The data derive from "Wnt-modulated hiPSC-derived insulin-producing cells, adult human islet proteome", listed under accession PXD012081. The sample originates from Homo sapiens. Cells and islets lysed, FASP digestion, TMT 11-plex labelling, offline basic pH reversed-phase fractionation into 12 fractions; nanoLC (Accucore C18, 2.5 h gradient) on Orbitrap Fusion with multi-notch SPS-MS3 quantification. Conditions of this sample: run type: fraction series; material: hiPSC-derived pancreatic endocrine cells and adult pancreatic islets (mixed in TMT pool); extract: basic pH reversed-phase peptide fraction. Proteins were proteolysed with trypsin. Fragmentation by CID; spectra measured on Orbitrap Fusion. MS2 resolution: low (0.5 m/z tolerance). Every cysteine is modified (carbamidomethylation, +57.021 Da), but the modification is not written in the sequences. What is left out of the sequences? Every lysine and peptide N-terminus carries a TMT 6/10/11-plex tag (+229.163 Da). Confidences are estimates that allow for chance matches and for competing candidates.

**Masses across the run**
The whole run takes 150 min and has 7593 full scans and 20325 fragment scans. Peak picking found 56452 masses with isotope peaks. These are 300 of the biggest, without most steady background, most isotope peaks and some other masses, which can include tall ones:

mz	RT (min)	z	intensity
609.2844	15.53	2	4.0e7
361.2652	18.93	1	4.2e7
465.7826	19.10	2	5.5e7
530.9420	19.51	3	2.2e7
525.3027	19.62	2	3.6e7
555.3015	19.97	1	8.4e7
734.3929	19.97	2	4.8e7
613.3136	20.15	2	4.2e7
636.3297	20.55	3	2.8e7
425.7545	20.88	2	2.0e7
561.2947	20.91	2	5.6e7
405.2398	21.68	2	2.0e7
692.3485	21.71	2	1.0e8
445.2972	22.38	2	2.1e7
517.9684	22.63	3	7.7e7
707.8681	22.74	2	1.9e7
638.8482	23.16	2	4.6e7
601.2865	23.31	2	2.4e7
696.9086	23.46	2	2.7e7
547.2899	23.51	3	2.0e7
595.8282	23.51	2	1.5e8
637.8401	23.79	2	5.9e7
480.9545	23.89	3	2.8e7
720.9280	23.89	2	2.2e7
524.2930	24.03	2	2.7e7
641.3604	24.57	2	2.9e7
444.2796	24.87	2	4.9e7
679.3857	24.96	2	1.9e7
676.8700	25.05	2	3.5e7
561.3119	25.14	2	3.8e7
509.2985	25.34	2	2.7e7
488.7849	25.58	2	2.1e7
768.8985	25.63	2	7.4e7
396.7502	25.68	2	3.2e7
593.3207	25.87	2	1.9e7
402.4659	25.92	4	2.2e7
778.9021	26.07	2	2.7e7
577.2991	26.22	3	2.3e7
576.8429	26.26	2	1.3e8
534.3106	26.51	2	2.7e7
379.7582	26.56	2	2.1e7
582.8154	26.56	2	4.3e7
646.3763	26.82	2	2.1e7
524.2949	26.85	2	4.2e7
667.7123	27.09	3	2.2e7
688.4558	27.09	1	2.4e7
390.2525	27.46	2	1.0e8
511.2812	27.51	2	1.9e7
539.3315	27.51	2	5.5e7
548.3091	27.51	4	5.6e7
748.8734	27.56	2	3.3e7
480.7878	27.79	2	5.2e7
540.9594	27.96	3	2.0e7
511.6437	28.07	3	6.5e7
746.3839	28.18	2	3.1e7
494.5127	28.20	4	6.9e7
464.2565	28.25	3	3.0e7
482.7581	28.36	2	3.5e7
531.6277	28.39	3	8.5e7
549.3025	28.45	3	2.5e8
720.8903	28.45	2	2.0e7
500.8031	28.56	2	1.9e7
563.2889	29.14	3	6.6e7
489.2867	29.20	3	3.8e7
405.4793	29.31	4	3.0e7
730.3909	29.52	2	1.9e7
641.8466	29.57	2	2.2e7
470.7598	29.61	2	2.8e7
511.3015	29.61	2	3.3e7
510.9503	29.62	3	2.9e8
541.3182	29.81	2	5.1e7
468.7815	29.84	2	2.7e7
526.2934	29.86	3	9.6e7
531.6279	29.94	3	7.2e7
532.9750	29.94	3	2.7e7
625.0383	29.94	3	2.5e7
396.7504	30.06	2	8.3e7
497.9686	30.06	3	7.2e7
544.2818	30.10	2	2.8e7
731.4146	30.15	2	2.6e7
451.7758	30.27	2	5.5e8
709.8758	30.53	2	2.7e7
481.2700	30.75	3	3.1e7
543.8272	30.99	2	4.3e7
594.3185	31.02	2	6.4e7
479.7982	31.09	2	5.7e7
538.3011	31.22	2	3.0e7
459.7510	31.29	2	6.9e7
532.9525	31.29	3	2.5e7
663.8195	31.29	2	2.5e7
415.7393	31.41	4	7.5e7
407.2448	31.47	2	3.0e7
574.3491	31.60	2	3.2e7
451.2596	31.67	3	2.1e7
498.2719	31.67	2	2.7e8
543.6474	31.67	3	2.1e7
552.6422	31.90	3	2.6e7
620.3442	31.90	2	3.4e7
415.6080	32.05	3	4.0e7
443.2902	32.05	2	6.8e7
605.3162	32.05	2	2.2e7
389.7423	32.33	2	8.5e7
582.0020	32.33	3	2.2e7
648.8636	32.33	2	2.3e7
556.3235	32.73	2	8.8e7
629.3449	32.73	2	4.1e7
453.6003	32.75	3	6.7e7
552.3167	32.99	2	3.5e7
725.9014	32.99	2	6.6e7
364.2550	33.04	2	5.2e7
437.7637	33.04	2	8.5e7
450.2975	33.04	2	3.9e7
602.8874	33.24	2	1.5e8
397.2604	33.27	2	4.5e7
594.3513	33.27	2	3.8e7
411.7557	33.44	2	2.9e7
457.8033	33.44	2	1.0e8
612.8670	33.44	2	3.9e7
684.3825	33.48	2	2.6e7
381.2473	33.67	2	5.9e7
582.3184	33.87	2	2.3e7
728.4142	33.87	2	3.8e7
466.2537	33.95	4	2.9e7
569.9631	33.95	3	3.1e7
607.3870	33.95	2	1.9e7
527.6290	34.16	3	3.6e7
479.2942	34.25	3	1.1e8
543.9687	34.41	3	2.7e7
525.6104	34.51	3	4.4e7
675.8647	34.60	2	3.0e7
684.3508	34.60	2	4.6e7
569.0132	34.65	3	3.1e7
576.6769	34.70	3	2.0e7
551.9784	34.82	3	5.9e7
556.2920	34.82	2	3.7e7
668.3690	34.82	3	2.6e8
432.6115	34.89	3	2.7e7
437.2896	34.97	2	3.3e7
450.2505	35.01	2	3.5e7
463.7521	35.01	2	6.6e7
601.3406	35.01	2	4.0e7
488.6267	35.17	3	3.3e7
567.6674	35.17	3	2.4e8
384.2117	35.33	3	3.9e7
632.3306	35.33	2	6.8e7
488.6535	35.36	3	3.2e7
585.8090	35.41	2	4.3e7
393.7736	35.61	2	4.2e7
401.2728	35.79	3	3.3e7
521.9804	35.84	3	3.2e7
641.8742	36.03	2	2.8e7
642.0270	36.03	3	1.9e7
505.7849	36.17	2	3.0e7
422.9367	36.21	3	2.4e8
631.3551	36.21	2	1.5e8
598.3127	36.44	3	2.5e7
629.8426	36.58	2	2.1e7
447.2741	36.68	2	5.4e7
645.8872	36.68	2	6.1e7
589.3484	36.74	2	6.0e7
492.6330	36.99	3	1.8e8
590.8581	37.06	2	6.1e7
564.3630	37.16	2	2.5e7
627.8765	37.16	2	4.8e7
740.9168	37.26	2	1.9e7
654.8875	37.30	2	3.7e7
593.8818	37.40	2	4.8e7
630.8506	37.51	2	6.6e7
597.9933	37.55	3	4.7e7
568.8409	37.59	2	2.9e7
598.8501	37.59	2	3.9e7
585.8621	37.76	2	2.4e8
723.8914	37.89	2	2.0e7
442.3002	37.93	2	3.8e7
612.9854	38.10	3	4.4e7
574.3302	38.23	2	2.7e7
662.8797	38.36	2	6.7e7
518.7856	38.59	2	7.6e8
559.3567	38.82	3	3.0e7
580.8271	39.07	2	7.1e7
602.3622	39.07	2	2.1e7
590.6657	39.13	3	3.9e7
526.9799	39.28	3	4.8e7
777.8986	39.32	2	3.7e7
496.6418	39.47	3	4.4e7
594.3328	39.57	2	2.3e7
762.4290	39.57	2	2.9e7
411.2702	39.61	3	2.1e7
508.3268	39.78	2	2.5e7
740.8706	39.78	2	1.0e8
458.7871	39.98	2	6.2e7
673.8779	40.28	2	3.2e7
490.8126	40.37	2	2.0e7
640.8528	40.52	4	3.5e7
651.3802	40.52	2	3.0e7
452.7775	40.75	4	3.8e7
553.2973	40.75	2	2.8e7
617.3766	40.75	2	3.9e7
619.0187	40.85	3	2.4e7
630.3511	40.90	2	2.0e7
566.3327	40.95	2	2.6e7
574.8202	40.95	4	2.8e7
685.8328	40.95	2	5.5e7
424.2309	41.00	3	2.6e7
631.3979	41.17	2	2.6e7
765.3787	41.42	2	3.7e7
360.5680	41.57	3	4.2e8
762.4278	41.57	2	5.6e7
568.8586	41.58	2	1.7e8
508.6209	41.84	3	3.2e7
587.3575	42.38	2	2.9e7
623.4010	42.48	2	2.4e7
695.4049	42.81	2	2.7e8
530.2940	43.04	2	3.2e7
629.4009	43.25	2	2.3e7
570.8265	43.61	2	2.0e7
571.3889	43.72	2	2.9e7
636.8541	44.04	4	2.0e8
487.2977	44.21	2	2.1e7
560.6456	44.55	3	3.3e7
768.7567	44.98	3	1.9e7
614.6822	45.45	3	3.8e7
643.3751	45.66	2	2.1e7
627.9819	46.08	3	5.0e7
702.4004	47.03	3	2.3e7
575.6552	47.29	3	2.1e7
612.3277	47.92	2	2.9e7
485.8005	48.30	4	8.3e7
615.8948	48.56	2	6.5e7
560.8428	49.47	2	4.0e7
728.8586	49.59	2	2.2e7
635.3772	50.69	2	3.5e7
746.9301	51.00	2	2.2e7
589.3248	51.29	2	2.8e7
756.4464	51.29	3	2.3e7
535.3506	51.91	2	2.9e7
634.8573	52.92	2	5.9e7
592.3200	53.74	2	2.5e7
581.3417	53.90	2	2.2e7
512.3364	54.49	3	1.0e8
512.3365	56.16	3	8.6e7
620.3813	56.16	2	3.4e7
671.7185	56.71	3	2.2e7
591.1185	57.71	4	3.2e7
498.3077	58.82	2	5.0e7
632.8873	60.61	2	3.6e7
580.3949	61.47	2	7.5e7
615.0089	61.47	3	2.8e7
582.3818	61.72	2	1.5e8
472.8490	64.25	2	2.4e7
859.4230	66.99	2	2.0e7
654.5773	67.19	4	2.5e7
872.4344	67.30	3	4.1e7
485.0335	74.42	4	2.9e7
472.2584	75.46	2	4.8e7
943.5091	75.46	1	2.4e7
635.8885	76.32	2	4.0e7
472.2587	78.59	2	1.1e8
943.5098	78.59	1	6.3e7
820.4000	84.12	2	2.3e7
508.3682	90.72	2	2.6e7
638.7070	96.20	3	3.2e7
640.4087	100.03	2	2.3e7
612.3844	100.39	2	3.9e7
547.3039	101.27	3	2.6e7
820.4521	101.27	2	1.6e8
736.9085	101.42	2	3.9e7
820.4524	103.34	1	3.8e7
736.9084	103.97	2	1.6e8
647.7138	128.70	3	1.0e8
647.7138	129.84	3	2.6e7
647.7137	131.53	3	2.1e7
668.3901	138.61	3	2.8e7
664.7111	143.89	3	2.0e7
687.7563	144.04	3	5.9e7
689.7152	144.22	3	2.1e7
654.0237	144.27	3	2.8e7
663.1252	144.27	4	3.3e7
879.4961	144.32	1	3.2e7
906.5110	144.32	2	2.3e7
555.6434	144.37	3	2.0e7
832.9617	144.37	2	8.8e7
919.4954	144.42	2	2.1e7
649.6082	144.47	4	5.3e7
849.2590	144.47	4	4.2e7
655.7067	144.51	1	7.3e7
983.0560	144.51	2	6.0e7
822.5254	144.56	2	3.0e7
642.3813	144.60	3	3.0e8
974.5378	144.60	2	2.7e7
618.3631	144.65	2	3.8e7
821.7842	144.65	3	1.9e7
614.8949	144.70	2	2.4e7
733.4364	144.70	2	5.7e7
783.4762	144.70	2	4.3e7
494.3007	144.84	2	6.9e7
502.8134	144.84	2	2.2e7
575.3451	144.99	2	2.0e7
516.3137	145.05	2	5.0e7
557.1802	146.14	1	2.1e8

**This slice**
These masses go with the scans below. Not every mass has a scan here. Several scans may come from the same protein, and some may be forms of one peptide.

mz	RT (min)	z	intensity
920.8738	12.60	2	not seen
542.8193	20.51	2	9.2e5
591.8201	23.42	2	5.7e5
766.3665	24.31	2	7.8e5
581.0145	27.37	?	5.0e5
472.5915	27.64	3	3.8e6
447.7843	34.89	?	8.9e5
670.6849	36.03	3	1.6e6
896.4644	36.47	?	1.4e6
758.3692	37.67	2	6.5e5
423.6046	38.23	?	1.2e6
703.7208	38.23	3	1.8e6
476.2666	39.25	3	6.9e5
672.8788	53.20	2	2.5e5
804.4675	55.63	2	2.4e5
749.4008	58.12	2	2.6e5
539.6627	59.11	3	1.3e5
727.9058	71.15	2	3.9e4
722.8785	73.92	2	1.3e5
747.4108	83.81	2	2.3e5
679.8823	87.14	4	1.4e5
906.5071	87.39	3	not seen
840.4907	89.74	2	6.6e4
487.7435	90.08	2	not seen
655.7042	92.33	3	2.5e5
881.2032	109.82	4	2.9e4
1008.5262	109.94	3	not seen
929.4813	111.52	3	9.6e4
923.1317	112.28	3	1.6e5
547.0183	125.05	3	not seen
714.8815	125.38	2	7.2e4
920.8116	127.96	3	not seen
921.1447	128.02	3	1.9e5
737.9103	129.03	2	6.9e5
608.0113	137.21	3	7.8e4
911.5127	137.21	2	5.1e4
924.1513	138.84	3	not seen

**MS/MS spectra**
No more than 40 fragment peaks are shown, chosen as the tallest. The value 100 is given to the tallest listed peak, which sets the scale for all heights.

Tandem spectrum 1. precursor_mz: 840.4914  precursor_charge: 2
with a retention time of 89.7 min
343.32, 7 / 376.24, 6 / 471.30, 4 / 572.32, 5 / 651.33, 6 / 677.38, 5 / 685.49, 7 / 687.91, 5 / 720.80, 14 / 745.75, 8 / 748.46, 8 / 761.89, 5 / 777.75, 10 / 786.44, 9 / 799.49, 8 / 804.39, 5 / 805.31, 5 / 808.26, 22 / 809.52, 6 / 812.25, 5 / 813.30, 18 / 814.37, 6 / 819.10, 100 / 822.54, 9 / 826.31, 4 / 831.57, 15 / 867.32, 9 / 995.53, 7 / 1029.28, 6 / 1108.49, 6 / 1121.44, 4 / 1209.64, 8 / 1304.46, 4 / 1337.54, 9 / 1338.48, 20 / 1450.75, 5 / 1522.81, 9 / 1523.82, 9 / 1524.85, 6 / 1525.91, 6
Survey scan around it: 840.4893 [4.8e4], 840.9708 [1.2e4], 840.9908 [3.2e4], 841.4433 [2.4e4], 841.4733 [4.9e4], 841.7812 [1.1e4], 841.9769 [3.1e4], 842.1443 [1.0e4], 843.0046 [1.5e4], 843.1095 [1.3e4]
Interpreted peaks: 376.24 -> y1; 651.33 -> y3; 867.32 -> y5; 995.53 -> y6; 1108.49 -> y7; 1209.64 -> y8; 1337.54 -> y9; 343.32 -> b1; 471.30 -> b2; 572.32 -> b3; 685.49 -> b4; 813.30 -> b5; 1304.46 -> b9; 831.57 -> precursor-H2O^2; 814.37 -> b5+i
Sequence: LQTLQSEQFK
Match probability: 0.99
From: Leucine-rich repeat transmembrane neuronal protein 4 (LRRTM4, Q86VH4)

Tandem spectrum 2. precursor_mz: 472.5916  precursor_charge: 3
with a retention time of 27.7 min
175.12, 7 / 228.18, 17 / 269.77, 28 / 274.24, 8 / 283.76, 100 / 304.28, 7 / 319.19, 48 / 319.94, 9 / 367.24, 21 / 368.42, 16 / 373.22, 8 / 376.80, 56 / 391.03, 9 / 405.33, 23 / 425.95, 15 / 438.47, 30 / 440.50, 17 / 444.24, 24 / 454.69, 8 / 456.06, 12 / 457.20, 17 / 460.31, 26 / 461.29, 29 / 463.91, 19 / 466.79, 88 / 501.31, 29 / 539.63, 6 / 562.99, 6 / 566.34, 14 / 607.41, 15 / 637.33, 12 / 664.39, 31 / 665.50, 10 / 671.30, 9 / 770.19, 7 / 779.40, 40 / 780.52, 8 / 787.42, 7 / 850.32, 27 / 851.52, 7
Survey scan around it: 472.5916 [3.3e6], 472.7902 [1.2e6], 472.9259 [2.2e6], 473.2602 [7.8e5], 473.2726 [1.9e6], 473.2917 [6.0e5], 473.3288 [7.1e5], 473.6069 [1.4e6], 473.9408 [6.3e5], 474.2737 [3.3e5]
Interpreted peaks: 175.12 -> y1; 274.24 -> y2; 373.22 -> y3; 460.31 -> y4; 607.41 -> y5; 304.28 -> y5^2; 664.39 -> y6; 779.40 -> y7; 850.32 -> y8; 425.95 -> y8^2; 367.24 -> b1; 438.47 -> b2; 566.34 -> b3; 283.76 -> b3^2; 637.33 -> b4; 319.19 -> b4^2; 376.80 -> b5^2; 405.33 -> b6^2; 562.99 -> b9-H2O^2; 466.79 -> precursor-H2O^3; 665.50 -> y6+i; 780.52 -> y7+i; 851.52 -> y8+i
Sequence: HAQAN[Deamidated]GFSVVR
Match probability: 0.99
From: Methionine aminopeptidase 1 (METAP1, P53582)

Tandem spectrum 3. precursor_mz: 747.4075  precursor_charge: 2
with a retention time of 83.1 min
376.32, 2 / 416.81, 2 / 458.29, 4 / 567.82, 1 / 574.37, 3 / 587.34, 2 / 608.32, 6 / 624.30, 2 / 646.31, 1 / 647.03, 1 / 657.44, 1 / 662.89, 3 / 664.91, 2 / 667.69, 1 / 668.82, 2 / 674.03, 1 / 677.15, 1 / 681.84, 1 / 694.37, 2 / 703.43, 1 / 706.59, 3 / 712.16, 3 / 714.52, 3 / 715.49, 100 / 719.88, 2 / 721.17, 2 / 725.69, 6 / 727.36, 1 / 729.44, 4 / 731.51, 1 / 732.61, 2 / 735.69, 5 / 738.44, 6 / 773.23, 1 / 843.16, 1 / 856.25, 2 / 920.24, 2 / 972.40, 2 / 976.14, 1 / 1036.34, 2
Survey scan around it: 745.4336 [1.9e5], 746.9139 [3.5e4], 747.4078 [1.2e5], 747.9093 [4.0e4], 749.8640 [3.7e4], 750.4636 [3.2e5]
Interpreted peaks: 574.37 -> y3; 458.29 -> b2; 587.34 -> b3; 738.44 -> precursor-H2O^2
Sequence: LDEWM[Oxidation]PTK
Match probability: 0.90
From: Large ribosomal subunit protein mL39 (MRPL39, Q9NYK5)

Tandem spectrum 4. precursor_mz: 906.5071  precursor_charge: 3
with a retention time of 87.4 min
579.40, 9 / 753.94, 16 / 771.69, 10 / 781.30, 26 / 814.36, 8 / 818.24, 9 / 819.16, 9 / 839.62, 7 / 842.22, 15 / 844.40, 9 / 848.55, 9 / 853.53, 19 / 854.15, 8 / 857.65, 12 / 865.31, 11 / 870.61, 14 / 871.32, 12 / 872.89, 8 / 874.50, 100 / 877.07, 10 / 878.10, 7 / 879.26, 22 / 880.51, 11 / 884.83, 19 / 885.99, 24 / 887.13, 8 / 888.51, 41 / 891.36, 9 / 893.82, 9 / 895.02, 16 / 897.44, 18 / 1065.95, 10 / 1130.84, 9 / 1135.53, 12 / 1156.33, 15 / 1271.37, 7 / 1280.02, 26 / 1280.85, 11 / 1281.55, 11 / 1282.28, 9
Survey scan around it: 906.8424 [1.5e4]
Interpreted peaks: 1065.95 -> y15^2; 753.94 -> y16^3; 885.99 -> b12^2; 1135.53 -> b16^2; 839.62 -> b5-NH3; 877.07 -> b12-H2O^2; 781.30 -> y10^2 or b17^3
Sequence: LDELRGQDEGKAQELEAK isolated at M+1
Match probability: 0.40
Not ruled out: IAENLSSHSLRNYALNISEK (prob. 0.10)
The evidence is split between these peptides.
From: Surfeit locus protein 6 (SURF6, O75683), if the peptide is right

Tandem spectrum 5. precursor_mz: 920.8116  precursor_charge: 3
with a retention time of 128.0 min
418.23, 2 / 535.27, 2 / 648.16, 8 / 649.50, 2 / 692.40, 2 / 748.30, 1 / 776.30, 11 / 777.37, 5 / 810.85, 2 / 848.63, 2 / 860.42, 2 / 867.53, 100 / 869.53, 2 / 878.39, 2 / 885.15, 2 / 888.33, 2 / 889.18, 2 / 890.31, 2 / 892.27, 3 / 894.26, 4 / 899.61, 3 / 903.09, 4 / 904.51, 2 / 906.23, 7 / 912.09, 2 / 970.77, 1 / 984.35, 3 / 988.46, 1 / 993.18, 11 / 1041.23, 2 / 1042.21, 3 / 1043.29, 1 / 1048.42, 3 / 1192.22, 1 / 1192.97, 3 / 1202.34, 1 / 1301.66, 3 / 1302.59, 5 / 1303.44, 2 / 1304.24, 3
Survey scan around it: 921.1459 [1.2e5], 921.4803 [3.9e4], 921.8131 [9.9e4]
Interpreted peaks: 860.42 -> y16^2; 993.18 -> y19^2; 648.16 -> b4; 776.30 -> b5; 777.37 -> b5+i
Sequence: FSALQPPAPSGSTPSTPVEFDSRR
Match probability: 0.90
From: Eukaryotic translation initiation factor 4 gamma 3 (EIF4G3, O43432)

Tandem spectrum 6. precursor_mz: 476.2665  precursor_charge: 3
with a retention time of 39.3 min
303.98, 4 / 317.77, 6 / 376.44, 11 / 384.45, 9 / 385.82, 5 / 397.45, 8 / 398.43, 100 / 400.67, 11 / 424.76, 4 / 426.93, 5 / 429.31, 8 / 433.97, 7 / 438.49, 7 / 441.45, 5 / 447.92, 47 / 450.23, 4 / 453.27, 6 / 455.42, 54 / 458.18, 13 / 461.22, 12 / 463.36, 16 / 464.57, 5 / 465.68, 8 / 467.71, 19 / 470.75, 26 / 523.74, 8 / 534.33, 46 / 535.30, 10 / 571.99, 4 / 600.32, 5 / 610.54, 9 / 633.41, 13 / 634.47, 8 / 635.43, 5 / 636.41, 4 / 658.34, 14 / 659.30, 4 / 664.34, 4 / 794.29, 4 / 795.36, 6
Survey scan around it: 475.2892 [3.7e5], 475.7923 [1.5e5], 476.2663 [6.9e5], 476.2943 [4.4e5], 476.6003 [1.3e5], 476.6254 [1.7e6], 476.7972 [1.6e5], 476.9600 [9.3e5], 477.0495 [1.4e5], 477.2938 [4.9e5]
Interpreted peaks: 633.41 -> y5; 397.45 -> y6^2
Sequence: GLPHCM[Oxidation]VIVR
Match probability: 0.90
From: F-box/LRR-repeat protein 12 (FBXL12, Q9NXK8)

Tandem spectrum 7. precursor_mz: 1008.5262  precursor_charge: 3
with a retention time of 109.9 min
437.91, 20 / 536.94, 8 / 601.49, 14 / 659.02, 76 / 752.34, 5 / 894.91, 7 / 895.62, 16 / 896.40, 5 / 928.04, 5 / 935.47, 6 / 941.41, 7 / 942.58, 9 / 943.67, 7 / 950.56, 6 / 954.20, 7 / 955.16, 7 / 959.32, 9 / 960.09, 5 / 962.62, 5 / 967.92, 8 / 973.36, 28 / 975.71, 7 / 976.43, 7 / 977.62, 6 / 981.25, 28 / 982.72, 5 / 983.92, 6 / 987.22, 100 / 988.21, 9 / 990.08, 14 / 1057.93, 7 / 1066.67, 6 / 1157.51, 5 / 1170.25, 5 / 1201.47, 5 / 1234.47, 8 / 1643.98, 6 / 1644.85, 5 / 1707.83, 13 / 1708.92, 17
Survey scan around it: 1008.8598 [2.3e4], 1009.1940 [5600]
Interpreted peaks: 1234.47 -> y10; 1707.83 -> y15; 976.43 -> y17^2; 437.91 -> b4^2; 973.36 -> b5; 536.94 -> b6^2; 1201.47 -> b7; 601.49 -> b7^2; 659.02 -> b8^2; 895.62 -> b13^2; 959.32 -> b14^2; 987.22 -> y8-H2O; 950.56 -> b14-H2O^2; 1157.51 -> b18-H2O^2; 967.92 -> y17-NH3^2 or y17-H2O^2; 988.21 -> y8-H2O+i
Sequence: TAKDVVEN[Deamidated]GETADQTLSLM[Oxidation]EQLR
Match probability: 0.90
From: Glutamine--tRNA ligase (QARS1, P47897)

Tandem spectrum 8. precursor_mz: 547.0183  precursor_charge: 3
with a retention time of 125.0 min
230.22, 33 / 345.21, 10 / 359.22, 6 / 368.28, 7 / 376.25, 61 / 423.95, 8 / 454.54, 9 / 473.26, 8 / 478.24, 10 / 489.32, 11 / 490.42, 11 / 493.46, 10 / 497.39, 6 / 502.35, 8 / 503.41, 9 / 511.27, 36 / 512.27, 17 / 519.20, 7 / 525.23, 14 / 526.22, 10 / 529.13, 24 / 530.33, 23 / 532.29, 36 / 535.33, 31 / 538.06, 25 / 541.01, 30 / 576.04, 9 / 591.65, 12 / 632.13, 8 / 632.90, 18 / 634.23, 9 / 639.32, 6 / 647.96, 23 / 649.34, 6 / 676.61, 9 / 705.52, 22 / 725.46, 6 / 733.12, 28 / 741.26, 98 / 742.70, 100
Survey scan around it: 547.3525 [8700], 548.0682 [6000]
Interpreted peaks: 376.25 -> y1; 423.95 -> y3^2; 497.39 -> y4^2; 591.65 -> y6^2; 647.96 -> y7^2; 345.21 -> b1; 359.22 -> y1-NH3
Sequence: DITSFLKK
Match probability: 0.99
From: Cytochrome P450 2U1 (CYP2U1, Q7Z449)

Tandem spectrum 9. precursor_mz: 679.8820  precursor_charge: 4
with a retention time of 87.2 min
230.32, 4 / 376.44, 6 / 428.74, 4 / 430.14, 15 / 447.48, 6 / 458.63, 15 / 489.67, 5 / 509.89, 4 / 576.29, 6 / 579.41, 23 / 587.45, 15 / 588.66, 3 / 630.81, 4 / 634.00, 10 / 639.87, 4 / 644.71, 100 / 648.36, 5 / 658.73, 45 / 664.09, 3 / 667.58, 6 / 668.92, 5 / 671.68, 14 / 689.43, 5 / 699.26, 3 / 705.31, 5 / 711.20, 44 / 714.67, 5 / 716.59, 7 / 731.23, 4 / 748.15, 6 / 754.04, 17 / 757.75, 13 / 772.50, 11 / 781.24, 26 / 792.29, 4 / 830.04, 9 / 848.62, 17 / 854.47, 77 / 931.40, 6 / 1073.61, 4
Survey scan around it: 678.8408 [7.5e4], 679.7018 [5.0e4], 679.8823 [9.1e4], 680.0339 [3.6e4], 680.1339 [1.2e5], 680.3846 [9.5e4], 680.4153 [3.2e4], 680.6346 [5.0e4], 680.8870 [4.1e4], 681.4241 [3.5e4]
Interpreted peaks: 376.44 -> y1; 447.48 -> y2; 576.29 -> y3; 689.43 -> y4; 716.59 -> y9^2; 781.24 -> y10^2; 931.40 -> y13^2; 711.20 -> y15^3; 754.04 -> y16^3; 458.63 -> b2; 587.45 -> b3; 634.00 -> b13^3; 757.75 -> b16^3; 671.68 -> y4-H2O or b10^2
Sequence: LDELRGQDEGKAQELEAK
Match probability: 0.99
From: Surfeit locus protein 6 (SURF6, O75683)

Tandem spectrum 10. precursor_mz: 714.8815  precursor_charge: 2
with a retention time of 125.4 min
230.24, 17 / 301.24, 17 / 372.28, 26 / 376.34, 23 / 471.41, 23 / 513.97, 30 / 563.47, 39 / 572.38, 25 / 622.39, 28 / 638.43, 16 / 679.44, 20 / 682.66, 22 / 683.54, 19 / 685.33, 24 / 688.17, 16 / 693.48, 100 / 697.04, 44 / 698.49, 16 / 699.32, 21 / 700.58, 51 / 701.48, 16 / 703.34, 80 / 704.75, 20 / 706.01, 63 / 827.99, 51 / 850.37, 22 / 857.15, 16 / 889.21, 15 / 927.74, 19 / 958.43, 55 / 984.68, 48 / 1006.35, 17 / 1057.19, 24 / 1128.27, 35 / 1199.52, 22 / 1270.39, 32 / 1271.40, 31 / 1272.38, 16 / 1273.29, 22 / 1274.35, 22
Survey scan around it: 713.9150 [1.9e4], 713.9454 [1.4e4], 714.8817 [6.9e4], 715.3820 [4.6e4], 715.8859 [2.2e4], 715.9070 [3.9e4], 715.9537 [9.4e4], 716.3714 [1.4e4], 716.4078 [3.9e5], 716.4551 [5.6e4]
Interpreted peaks: 857.15 -> y7; 958.43 -> y8; 1128.27 -> y10; 301.24 -> b1; 372.28 -> b2; 471.41 -> b3; 572.38 -> b4; 703.34 -> b5; 850.37 -> b6; 685.33 -> b5-H2O; 1006.35 -> b8-H2O; 706.01 -> precursor-H2O^2
Sequence: AAVTMFSSVMR
Match probability: 0.99
From: 17-beta-hydroxysteroid dehydrogenase type 2 (HSD17B2, P37059)

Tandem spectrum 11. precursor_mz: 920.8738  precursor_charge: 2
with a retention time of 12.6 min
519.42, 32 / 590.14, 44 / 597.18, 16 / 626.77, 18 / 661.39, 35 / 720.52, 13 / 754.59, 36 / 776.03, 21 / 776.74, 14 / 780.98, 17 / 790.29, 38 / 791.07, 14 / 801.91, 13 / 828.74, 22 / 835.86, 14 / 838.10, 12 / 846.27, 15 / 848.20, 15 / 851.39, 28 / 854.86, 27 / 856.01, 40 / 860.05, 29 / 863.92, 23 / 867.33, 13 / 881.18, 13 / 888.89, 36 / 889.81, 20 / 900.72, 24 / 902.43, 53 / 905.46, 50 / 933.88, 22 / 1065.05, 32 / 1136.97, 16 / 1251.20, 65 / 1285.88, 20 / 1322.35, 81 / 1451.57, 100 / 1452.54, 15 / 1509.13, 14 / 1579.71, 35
Interpreted peaks: 661.39 -> y7; 776.03 -> y8; 1065.05 -> y10; 1251.20 -> y12; 1322.35 -> y13; 905.46 -> b7; 1451.57 -> b12; 1579.71 -> b14; 519.42 -> b3 or y5; 590.14 -> y6 or b4; 1452.54 -> b12+i
Sequence: SDSAGEECDAAEGAEN
Match probability: 0.99
From: 14-3-3 protein theta (YWHAQ, P27348)

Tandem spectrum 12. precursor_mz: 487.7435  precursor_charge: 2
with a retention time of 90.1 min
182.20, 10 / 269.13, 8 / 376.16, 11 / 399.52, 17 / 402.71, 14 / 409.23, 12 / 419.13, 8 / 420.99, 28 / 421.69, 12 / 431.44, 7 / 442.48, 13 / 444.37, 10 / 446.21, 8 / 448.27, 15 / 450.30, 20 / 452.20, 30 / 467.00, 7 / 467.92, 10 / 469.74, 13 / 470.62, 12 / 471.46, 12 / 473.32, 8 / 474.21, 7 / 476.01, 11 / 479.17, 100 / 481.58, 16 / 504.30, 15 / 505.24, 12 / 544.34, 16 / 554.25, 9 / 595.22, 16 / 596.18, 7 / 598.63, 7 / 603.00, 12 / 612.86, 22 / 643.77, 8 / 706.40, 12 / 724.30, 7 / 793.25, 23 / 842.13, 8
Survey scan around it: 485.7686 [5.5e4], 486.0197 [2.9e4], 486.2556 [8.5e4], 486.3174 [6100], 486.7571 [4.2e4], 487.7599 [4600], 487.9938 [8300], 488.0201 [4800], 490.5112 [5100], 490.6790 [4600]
Interpreted peaks: no assignments
Sequence: none found

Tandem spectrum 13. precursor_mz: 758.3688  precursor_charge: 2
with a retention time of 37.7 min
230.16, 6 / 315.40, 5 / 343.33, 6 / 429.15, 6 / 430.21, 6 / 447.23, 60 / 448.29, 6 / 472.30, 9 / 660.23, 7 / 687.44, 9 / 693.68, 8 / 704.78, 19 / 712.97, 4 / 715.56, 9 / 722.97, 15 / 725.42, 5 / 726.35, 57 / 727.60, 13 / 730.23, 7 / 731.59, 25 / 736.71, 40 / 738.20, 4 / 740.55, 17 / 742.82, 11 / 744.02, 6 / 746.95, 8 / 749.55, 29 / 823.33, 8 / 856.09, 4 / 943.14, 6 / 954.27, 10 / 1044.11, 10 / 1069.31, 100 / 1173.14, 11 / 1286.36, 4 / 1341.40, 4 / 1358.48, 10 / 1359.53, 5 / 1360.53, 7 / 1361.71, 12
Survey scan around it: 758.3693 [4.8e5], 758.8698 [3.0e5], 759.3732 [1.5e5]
Interpreted peaks: 447.23 -> y4; 856.09 -> y7; 943.14 -> y8; 1044.11 -> y9; 1173.14 -> y10; 343.33 -> b1; 660.23 -> b4; 823.33 -> b5; 954.27 -> b6; 1069.31 -> b7; 1341.40 -> b10; 429.15 -> y4-H2O; 430.21 -> y4-NH3; 472.30 -> b2 or y8^2; 749.55 -> precursor-H2O^2; 448.29 -> y4+i
Sequence: IETSYMDGTNR
Match probability: 0.99
From: Nidogen-1 (NID1, P14543)

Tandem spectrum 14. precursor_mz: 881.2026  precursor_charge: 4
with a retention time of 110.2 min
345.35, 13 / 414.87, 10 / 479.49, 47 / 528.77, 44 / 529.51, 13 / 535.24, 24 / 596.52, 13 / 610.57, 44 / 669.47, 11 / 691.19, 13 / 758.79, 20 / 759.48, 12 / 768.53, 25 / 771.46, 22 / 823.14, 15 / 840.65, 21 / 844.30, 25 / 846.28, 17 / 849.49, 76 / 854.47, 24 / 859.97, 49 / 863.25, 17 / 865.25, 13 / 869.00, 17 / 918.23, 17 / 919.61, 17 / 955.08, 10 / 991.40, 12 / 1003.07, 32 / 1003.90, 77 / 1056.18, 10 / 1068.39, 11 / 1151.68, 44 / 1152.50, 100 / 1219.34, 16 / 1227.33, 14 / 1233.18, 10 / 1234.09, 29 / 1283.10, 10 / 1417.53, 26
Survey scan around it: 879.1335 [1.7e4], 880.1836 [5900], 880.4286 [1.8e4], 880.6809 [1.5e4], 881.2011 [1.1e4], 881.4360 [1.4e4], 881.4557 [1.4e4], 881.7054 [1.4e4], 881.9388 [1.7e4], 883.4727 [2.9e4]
Interpreted peaks: 840.65 -> y15^2; 869.00 -> y16^2; 919.61 -> y17^2; 955.08 -> y18^2; 1003.90 -> y19^2; 669.47 -> y19^3; 1068.39 -> y20^2; 1152.50 -> y22^2; 768.53 -> y22^3; 1234.09 -> y23^2; 823.14 -> y23^3; 1283.10 -> y24^2; 691.19 -> b4; 414.87 -> b5^2; 479.49 -> b6^2; 528.77 -> b7^2; 610.57 -> b8^2; 758.79 -> b11^2; 859.97 -> y16-H2O^2; 535.24 -> a3
Sequence: VSFQHEVYPAEPATGPAAPSQELEERPLSR
Match probability: 0.90
From: Autophagy-related protein 2 homolog A (ATG2A, Q2TAZ0)

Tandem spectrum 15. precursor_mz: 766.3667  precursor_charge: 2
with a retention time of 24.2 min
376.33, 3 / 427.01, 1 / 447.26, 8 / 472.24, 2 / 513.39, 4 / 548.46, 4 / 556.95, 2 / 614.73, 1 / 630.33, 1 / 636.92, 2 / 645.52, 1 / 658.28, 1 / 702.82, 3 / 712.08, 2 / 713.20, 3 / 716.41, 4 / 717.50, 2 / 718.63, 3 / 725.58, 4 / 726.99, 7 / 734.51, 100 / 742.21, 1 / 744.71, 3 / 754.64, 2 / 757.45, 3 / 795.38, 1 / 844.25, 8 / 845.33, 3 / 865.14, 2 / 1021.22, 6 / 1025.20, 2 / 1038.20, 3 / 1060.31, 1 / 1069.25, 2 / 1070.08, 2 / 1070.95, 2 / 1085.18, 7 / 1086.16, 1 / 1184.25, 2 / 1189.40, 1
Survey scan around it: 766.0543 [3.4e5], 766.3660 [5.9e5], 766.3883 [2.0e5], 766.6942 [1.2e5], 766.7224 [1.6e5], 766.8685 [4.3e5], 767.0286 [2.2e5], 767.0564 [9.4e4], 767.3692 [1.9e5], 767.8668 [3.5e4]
Interpreted peaks: 447.26 -> y4; 472.24 -> b2; 757.45 -> precursor-H2O^2
Sequence: IETSYM[Oxidation]DGTNR
Match probability: 0.90
From: Nidogen-1 (NID1, P14543)

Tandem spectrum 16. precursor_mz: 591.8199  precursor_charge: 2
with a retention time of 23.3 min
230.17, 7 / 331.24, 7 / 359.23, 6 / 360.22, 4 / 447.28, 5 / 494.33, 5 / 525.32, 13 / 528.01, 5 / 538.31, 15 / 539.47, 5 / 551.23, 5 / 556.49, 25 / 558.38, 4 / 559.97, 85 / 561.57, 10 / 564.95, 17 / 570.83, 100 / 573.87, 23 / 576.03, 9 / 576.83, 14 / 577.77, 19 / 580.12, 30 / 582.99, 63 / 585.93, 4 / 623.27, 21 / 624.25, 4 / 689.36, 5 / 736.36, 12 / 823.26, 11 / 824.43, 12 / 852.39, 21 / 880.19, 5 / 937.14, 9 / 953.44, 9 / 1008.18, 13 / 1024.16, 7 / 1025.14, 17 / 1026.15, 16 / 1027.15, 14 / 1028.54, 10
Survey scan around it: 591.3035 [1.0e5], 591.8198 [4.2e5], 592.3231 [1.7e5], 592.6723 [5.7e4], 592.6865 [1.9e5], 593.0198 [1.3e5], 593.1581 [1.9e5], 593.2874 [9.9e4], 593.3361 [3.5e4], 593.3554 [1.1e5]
Interpreted peaks: 447.28 -> y5; 559.97 -> y6; 689.36 -> y7; 852.39 -> y8; 331.24 -> b1; 494.33 -> b2; 623.27 -> b3; 736.36 -> b4; 823.26 -> b5; 880.19 -> b6; 937.14 -> b7; 1008.18 -> b8; 582.99 -> precursor-H2O^2; 624.25 -> b3+i
Sequence: TYELSGGAR
Match probability: 0.99
From: Dynamin-1 (DNM1, Q05193)

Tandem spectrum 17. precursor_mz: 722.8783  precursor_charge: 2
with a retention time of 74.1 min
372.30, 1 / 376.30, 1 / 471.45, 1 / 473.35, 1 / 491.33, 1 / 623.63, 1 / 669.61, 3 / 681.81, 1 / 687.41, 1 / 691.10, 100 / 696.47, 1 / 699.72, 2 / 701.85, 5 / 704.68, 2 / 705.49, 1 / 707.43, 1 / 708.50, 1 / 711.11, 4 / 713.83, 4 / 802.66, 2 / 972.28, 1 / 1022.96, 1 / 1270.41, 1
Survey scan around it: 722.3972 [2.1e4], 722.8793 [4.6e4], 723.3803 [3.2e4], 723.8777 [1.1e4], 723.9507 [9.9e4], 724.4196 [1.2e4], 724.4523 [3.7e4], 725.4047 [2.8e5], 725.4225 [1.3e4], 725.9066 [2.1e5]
Interpreted peaks: 713.83 -> precursor-H2O^2
Sequence: AAVTM[Oxidation]FSSVMR
Match probability: 0.75
Not ruled out: AAVTMFSSVM[Oxidation]R (prob. 0.15)
These differ only in where the modification sits.
From: 17-beta-hydroxysteroid dehydrogenase type 2 (HSD17B2, P37059)

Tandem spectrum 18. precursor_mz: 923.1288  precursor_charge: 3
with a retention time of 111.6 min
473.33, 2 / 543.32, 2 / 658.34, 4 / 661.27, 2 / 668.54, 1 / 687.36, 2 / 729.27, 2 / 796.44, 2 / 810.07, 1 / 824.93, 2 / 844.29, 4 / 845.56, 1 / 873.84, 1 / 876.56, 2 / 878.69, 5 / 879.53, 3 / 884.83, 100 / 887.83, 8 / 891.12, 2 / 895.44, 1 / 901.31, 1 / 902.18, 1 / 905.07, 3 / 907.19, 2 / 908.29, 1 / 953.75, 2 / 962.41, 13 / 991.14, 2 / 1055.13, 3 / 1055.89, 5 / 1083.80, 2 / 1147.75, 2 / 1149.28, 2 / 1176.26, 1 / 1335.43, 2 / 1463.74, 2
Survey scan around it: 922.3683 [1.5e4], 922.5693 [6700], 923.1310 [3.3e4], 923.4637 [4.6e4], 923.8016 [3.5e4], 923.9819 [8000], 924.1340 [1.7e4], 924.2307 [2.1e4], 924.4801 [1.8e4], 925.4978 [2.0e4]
Interpreted peaks: 658.34 -> y4; 844.29 -> y5; 796.44 -> b11^2; 962.41 -> b14^2; 1055.89 -> b15^2; 884.83 -> b18^3
Sequence: NQSQGYNQWQQGQFWGQKP
Match probability: 0.90
From: Heterogeneous nuclear ribonucleoprotein U (HNRNPU, Q00839)

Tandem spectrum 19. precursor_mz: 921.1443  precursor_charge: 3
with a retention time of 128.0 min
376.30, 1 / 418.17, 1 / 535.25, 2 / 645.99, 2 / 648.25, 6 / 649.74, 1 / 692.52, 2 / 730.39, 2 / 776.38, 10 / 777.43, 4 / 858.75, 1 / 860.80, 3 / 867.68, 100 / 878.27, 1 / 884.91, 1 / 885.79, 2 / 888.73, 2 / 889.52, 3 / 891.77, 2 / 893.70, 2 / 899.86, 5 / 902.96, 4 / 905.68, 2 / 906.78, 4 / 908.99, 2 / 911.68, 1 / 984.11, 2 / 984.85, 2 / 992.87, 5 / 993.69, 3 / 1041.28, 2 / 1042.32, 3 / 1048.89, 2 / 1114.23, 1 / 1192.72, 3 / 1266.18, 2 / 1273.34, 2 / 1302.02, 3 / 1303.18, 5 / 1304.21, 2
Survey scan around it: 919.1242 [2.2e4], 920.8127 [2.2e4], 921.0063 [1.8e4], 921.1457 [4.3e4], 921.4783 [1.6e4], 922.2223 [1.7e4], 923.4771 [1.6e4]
Interpreted peaks: 860.80 -> y16^2; 992.87 -> y19^2; 1192.72 -> y23^2; 648.25 -> b4; 776.38 -> b5; 777.43 -> b5+i
Sequence: FSALQPPAPSGSTPSTPVEFDSRR isolated at M+1
Match probability: 0.90
From: Eukaryotic translation initiation factor 4 gamma 3 (EIF4G3, O43432)

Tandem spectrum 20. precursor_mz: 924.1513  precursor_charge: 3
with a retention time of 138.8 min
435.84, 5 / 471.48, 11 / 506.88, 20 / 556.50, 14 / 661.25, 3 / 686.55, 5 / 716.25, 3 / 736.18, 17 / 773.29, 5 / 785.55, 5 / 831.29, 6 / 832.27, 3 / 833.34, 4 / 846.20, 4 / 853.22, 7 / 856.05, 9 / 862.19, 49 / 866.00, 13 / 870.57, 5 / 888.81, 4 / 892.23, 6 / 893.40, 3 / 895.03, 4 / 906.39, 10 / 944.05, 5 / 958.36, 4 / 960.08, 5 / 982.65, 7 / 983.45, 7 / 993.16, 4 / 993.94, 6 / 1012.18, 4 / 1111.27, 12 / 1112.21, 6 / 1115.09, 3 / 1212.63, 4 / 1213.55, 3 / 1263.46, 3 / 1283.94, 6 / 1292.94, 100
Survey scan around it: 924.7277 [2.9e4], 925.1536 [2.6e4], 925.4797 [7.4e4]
Interpreted peaks: 661.25 -> y6; 831.29 -> y8; 736.18 -> b10^2; 785.55 -> b11^2; 906.39 -> b13^2; 1212.63 -> b19^2; 1111.27 -> b17-H2O^2; 832.27 -> y8+i
Sequence: MELQQQQQQVVQLEGLENATAR
Match probability: 0.60
From: Transmembrane and coiled-coil domains protein 1 (TMCC1, O94876), if the peptide is right

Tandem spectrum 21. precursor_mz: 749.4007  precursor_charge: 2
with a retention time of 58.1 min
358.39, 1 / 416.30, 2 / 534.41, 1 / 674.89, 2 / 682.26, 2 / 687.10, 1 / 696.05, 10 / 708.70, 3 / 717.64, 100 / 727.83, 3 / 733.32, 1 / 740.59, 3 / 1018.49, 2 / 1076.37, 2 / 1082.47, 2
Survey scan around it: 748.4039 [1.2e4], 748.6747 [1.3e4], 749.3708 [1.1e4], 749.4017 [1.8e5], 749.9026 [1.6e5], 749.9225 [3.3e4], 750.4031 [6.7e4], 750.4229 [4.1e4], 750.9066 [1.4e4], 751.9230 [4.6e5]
Interpreted peaks: 416.30 -> y3; 1082.47 -> b7; 740.59 -> precursor-H2O^2
Sequence: QM[Oxidation]FLSTELQR
Match probability: 0.90
From: Transcription elongation factor, mitochondrial (TEFM, Q96QE5)

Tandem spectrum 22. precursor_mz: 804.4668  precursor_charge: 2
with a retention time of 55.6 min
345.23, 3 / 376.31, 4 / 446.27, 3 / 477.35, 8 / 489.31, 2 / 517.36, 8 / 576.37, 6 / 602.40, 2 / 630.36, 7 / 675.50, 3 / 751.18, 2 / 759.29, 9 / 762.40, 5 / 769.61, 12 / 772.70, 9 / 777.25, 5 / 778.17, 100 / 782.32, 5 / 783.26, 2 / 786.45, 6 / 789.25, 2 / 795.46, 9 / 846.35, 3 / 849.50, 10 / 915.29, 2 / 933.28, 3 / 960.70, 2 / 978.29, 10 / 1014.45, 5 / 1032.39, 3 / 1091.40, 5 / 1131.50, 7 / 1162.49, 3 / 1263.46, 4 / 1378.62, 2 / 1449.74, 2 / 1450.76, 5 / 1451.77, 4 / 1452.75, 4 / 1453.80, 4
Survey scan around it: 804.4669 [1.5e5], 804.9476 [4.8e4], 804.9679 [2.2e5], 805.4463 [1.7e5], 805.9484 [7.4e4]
Interpreted peaks: 376.31 -> y1; 477.35 -> y2; 576.37 -> y3; 675.50 -> y4; 762.40 -> y5; 849.50 -> y6; 978.29 -> y7; 1091.40 -> y8; 1162.49 -> y9; 1263.46 -> y10; 345.23 -> b1; 446.27 -> b2; 517.36 -> b3; 630.36 -> b4; 759.29 -> b5; 846.35 -> b6; 933.28 -> b7; 1032.39 -> b8; 1131.50 -> b9; 915.29 -> b7-H2O; 1014.45 -> b8-H2O; 489.31 -> a3; 795.46 -> precursor-H2O^2
Sequence: DTAIESSVVTK
Match probability: 0.99
From: P2X purinoceptor 3 (P2RX3, P56373)

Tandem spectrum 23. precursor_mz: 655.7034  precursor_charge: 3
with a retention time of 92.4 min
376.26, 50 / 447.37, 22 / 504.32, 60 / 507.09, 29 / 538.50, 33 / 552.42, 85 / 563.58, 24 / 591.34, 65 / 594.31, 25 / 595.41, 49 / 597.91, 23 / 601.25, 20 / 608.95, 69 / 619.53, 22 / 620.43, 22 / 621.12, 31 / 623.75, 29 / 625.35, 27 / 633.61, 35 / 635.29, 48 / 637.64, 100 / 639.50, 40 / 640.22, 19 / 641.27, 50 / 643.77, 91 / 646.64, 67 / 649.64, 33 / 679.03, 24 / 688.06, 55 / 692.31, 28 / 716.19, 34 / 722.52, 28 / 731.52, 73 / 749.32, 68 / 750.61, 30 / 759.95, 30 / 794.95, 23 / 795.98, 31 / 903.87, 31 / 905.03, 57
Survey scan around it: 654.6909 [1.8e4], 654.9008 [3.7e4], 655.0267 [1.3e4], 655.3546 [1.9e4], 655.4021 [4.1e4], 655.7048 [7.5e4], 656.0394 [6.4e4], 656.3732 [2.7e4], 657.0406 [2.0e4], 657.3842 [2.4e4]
Interpreted peaks: 376.26 -> y1; 447.37 -> y2; 504.32 -> y3; 591.34 -> y4; 692.31 -> y5; 749.32 -> y6; 621.12 -> y10^2; 552.42 -> b7^2; 608.95 -> b8^2; 637.64 -> b9^2; 688.06 -> b10^2; 731.52 -> b11^2; 759.95 -> b12^2; 594.31 -> b3-H2O; 679.03 -> b10-H2O^2; 722.52 -> b11-H2O^2; 649.64 -> precursor-H2O^3
Sequence: REPLAFCLGTSGAK
Match probability: 0.99
From: Long-chain fatty acid transport protein 1 (SLC27A1, Q6PCB7)

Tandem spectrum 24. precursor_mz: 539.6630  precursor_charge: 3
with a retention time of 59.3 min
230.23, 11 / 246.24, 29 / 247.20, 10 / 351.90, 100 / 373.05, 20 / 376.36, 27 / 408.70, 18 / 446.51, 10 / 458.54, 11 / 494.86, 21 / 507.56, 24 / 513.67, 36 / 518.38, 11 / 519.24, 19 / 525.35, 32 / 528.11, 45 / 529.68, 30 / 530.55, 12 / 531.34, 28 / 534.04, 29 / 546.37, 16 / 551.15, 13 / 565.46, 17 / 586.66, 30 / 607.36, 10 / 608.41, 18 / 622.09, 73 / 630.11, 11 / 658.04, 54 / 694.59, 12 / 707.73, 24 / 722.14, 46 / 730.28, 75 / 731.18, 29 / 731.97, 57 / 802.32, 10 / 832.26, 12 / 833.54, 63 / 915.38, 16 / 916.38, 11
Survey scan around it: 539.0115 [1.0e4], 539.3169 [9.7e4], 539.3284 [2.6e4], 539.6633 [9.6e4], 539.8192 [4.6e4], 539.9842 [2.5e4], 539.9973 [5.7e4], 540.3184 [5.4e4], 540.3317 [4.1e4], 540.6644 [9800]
Interpreted peaks: 802.32 -> y8; 915.38 -> y9; 458.54 -> y9^2; 586.66 -> b7^2; 622.09 -> b8^2; 722.14 -> b10^2; 534.04 -> precursor-H2O^3; 916.38 -> y9+i
Sequence: KDITAALAAER
Match probability: 0.99
From: Dynamin-1 (DNM1, Q05193)

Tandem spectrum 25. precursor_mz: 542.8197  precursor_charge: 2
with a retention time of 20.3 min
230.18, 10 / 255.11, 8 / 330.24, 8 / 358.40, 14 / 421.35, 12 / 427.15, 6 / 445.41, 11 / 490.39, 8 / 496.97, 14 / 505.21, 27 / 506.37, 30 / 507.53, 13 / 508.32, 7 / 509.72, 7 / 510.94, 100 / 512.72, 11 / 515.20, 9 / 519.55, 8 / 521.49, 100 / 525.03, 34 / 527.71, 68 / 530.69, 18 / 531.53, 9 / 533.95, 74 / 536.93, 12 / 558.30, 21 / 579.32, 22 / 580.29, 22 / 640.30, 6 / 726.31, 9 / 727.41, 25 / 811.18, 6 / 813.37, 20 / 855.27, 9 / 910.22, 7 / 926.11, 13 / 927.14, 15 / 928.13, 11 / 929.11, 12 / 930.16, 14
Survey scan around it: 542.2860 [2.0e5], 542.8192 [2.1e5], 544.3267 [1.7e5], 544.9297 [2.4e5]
Interpreted peaks: 527.71 -> y5; 640.30 -> y6; 727.41 -> y7; 358.40 -> b1; 445.41 -> b2; 558.30 -> b3; 726.31 -> b5; 813.37 -> b6; 427.15 -> b2-H2O; 330.24 -> a1; 533.95 -> precursor-H2O^2
Sequence: QSLPASPR
Match probability: 0.99
From: MAP7 domain-containing protein 1 (MAP7D1, Q3KQU3)

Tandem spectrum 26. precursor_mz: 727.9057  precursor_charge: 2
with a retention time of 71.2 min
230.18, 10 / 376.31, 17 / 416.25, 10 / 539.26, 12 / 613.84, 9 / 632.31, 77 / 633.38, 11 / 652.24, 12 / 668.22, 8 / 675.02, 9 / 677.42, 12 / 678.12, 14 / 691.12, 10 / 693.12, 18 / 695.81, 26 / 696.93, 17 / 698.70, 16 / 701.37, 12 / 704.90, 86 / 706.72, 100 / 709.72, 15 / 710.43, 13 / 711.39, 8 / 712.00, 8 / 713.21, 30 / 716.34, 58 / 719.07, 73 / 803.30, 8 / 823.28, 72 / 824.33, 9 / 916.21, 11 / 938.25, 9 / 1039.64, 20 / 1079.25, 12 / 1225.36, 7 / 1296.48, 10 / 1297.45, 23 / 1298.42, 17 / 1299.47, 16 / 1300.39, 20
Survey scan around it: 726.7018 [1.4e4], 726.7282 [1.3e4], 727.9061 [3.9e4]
Interpreted peaks: 376.31 -> y1; 539.26 -> y2; 652.24 -> y3; 823.28 -> y5; 938.25 -> y6; 1039.64 -> y7; 416.25 -> b1; 632.31 -> b3; 803.30 -> b5; 916.21 -> b6; 1079.25 -> b7; 719.07 -> precursor-H2O^2; 633.38 -> b3+i; 824.33 -> y5+i
Sequence: WTDGNLYK
Match probability: 0.99
From: Lysine-specific demethylase 4B (KDM4B, O94953)

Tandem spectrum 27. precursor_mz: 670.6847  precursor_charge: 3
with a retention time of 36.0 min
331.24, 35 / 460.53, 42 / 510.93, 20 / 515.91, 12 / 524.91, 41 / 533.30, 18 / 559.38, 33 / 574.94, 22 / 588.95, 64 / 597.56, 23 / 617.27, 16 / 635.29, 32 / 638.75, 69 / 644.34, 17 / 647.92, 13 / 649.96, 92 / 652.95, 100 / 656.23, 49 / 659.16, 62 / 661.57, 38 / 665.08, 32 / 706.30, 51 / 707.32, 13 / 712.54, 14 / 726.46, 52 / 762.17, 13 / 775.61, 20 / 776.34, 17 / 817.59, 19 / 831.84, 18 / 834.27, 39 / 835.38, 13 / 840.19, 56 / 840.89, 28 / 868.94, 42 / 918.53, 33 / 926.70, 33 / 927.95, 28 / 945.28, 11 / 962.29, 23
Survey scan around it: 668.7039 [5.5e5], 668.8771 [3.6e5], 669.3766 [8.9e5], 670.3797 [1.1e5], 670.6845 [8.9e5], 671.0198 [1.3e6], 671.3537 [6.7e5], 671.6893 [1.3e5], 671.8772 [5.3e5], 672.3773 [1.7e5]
Interpreted peaks: 331.24 -> y3; 559.38 -> y5; 706.30 -> y6; 834.27 -> y7; 962.29 -> y8; 524.91 -> b8^2; 588.95 -> b9^2; 652.95 -> b10^2; 726.46 -> b11^2; 776.34 -> b12^2; 840.89 -> b13^2; 868.94 -> b14^2; 918.53 -> b15^2; 515.91 -> b8-H2O^2; 762.17 -> y14^2 or b5; 707.32 -> y6+i; 835.38 -> y7+i
Sequence: RTSMGGTQQQFVEGVR
Match probability: 0.99
From: Catenin beta-1 (CTNNB1, P35222)

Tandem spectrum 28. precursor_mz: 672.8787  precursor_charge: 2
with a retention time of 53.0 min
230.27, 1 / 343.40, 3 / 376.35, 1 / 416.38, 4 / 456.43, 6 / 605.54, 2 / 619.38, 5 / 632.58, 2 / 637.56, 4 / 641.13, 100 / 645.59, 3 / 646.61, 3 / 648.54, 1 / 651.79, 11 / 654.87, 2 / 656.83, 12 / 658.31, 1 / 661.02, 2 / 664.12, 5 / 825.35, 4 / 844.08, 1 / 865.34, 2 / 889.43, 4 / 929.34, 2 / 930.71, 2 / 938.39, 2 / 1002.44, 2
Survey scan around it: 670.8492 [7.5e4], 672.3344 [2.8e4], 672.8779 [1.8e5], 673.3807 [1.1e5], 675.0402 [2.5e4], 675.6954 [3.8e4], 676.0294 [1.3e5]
Interpreted peaks: 416.38 -> y3; 645.59 -> y5; 889.43 -> y7; 343.40 -> b1; 456.43 -> b2; 929.34 -> b6; 664.12 -> precursor-H2O^2
Sequence: LLPM[Oxidation]NDQIR
Match probability: 0.90
From: Uracil phosphoribosyltransferase homolog (UPRT, Q96BW1)

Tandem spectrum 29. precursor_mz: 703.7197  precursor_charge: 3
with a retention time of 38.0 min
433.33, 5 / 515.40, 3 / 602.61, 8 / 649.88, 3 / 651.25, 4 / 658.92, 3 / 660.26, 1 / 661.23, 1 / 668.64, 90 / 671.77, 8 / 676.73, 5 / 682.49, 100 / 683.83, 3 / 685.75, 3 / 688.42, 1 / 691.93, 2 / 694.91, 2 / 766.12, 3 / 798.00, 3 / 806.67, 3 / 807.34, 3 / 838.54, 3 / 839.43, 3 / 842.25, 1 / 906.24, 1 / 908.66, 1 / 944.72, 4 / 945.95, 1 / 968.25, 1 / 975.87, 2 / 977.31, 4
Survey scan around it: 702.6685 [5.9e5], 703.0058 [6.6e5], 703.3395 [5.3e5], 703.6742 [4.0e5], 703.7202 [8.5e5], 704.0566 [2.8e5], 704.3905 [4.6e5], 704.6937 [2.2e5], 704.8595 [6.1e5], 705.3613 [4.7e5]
Interpreted peaks: 433.33 -> y2; 602.61 -> y7^2; 798.00 -> y10^2; 515.40 -> b3
Sequence: AVDEM[Oxidation]N[Deamidated]GKELNGK
Match probability: 0.20
Not ruled out: AVDEM[Oxidation]NGKELN[Deamidated]GK (prob. 0.10)
These differ only in where the modification sits.
From: Polyadenylate-binding protein 1 (PABPC1, P11940) (or a close relative), if the peptide is right

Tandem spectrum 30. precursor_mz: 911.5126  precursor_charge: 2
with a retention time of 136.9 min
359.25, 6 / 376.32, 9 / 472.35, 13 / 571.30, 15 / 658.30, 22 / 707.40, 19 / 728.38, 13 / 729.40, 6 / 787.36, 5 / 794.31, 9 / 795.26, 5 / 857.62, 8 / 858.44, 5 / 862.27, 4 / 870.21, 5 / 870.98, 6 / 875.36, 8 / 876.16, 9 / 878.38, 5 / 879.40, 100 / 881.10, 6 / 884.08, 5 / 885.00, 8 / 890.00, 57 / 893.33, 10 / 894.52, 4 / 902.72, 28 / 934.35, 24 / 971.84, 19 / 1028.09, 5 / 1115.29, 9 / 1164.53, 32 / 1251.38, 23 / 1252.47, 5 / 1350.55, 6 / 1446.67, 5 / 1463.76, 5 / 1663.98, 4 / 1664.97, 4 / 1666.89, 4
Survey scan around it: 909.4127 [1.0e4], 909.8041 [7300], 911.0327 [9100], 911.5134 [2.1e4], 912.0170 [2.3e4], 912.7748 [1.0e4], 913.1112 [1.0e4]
Interpreted peaks: 376.32 -> y1; 707.40 -> y4; 794.31 -> y5; 1164.53 -> y8; 1251.38 -> y9; 1350.55 -> y10; 1463.76 -> y11; 472.35 -> b2; 571.30 -> b3; 658.30 -> b4; 1115.29 -> b8; 902.72 -> precursor-H2O^2; 795.26 -> y5+i; 1252.47 -> y9+i
Sequence: ELVSPCLSPSFK
Match probability: 0.99
From: Ectonucleoside triphosphate diphosphohydrolase 6 (ENTPD6, O75354)

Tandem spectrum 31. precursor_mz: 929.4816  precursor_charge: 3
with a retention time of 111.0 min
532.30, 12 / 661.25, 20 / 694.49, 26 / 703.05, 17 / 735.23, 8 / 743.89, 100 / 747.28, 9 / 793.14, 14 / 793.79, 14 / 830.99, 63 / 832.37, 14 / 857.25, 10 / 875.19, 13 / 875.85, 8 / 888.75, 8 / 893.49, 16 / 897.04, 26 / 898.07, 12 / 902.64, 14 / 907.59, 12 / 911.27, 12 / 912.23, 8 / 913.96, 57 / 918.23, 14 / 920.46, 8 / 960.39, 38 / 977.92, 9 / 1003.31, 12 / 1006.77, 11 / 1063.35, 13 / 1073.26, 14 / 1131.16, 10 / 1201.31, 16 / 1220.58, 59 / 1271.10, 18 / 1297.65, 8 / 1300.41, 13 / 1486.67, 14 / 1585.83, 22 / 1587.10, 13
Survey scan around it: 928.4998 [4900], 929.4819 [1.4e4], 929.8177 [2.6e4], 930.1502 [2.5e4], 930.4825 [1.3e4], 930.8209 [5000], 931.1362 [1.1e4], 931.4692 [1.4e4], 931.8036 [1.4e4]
Interpreted peaks: 661.25 -> y6; 830.99 -> y8; 960.39 -> y9; 1073.26 -> y10; 1201.31 -> y11; 1300.41 -> y12; 747.28 -> b4; 875.19 -> b5; 1003.31 -> b6; 1131.16 -> b7; 1486.67 -> b10; 743.89 -> b10^2; 793.79 -> b11^2; 913.96 -> b13^2; 1006.77 -> b15^2; 1063.35 -> b16^2; 1220.58 -> b19^2; 1271.10 -> b20^2; 1297.65 -> b21-H2O^2; 857.25 -> b12^2 or b5-H2O
Sequence: M[Oxidation]ELQQQQQQVVQLEGLENATAR
Match probability: 0.99
From: Transmembrane and coiled-coil domains protein 1 (TMCC1, O94876)

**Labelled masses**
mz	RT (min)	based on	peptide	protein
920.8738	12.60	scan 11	SDSAGEECDAAEGAEN	YWHAQ
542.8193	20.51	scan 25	QSLPASPR	MAP7D1
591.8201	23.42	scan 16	TYELSGGAR	DNM1
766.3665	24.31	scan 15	IETSYM[Oxidation]DGTNR	NID1
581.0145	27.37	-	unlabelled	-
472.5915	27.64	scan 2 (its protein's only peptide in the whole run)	HAQAN[Deamidated]GFSVVR	METAP1 (rests on one peptide)
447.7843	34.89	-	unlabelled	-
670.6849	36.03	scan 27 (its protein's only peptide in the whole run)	RTSMGGTQQQFVEGVR	CTNNB1 (rests on one peptide)
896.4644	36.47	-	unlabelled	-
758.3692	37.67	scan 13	IETSYMDGTNR	NID1
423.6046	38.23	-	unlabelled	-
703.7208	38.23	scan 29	AVDEM[Oxidation]N[Deamidated]GKELNGK (only a guess)	PABPC1 (or a close relative), if the peptide is right
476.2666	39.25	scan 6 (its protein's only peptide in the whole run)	GLPHCM[Oxidation]VIVR	FBXL12 (rests on one peptide)
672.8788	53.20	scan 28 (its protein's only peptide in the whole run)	LLPM[Oxidation]NDQIR	UPRT (rests on one peptide)
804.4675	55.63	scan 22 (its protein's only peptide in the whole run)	DTAIESSVVTK	P2RX3 (rests on one peptide)
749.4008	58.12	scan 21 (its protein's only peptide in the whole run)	QM[Oxidation]FLSTELQR	TEFM (rests on one peptide)
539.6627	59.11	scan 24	KDITAALAAER	DNM1
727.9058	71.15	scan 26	WTDGNLYK	KDM4B
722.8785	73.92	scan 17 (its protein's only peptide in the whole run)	AAVTM[Oxidation]FSSVMR (site uncertain)	HSD17B2 (rests on one peptide)
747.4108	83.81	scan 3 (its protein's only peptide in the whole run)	LDEWM[Oxidation]PTK	MRPL39 (rests on one peptide)
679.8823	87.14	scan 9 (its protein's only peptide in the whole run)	LDELRGQDEGKAQELEAK	SURF6 (rests on one peptide)
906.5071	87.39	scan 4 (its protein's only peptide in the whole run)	LDELRGQDEGKAQELEAK isolated at M+1 (only a guess)	SURF6, if the peptide is right (rests on one peptide)
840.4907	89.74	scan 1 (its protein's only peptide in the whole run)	LQTLQSEQFK	LRRTM4 (rests on one peptide)
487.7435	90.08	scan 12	unlabelled	-
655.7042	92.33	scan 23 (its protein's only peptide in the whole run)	REPLAFCLGTSGAK	SLC27A1 (rests on one peptide)
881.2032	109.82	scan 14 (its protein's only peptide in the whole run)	VSFQHEVYPAEPATGPAAPSQELEERPLSR	ATG2A (rests on one peptide)
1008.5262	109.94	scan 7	TAKDVVEN[Deamidated]GETADQTLSLM[Oxidation]EQLR	QARS1
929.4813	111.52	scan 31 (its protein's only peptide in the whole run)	M[Oxidation]ELQQQQQQVVQLEGLENATAR	TMCC1 (rests on one peptide)
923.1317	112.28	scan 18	NQSQGYNQWQQGQFWGQKP	HNRNPU
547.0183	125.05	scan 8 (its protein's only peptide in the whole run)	DITSFLKK	CYP2U1 (rests on one peptide)
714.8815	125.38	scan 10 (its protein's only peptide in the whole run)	AAVTMFSSVMR	HSD17B2 (rests on one peptide)
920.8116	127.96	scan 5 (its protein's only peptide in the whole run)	FSALQPPAPSGSTPSTPVEFDSRR	EIF4G3 (rests on one peptide)
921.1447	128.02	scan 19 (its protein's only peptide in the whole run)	FSALQPPAPSGSTPSTPVEFDSRR isolated at M+1	EIF4G3 (rests on one peptide)
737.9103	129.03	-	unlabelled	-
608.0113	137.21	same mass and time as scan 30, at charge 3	ELVSPCLSPSFK	ENTPD6
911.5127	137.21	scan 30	ELVSPCLSPSFK	ENTPD6
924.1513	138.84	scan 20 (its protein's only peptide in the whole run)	MELQQQQQQVVQLEGLENATAR (uncertain)	TMCC1, if the peptide is right (rests on one peptide)

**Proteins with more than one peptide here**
- Scans 16 and 24: 2 peptides of Dynamin-1 (DNM1, Q05193). These scans cover residues 246-256 and 353-361 of its 864 residues.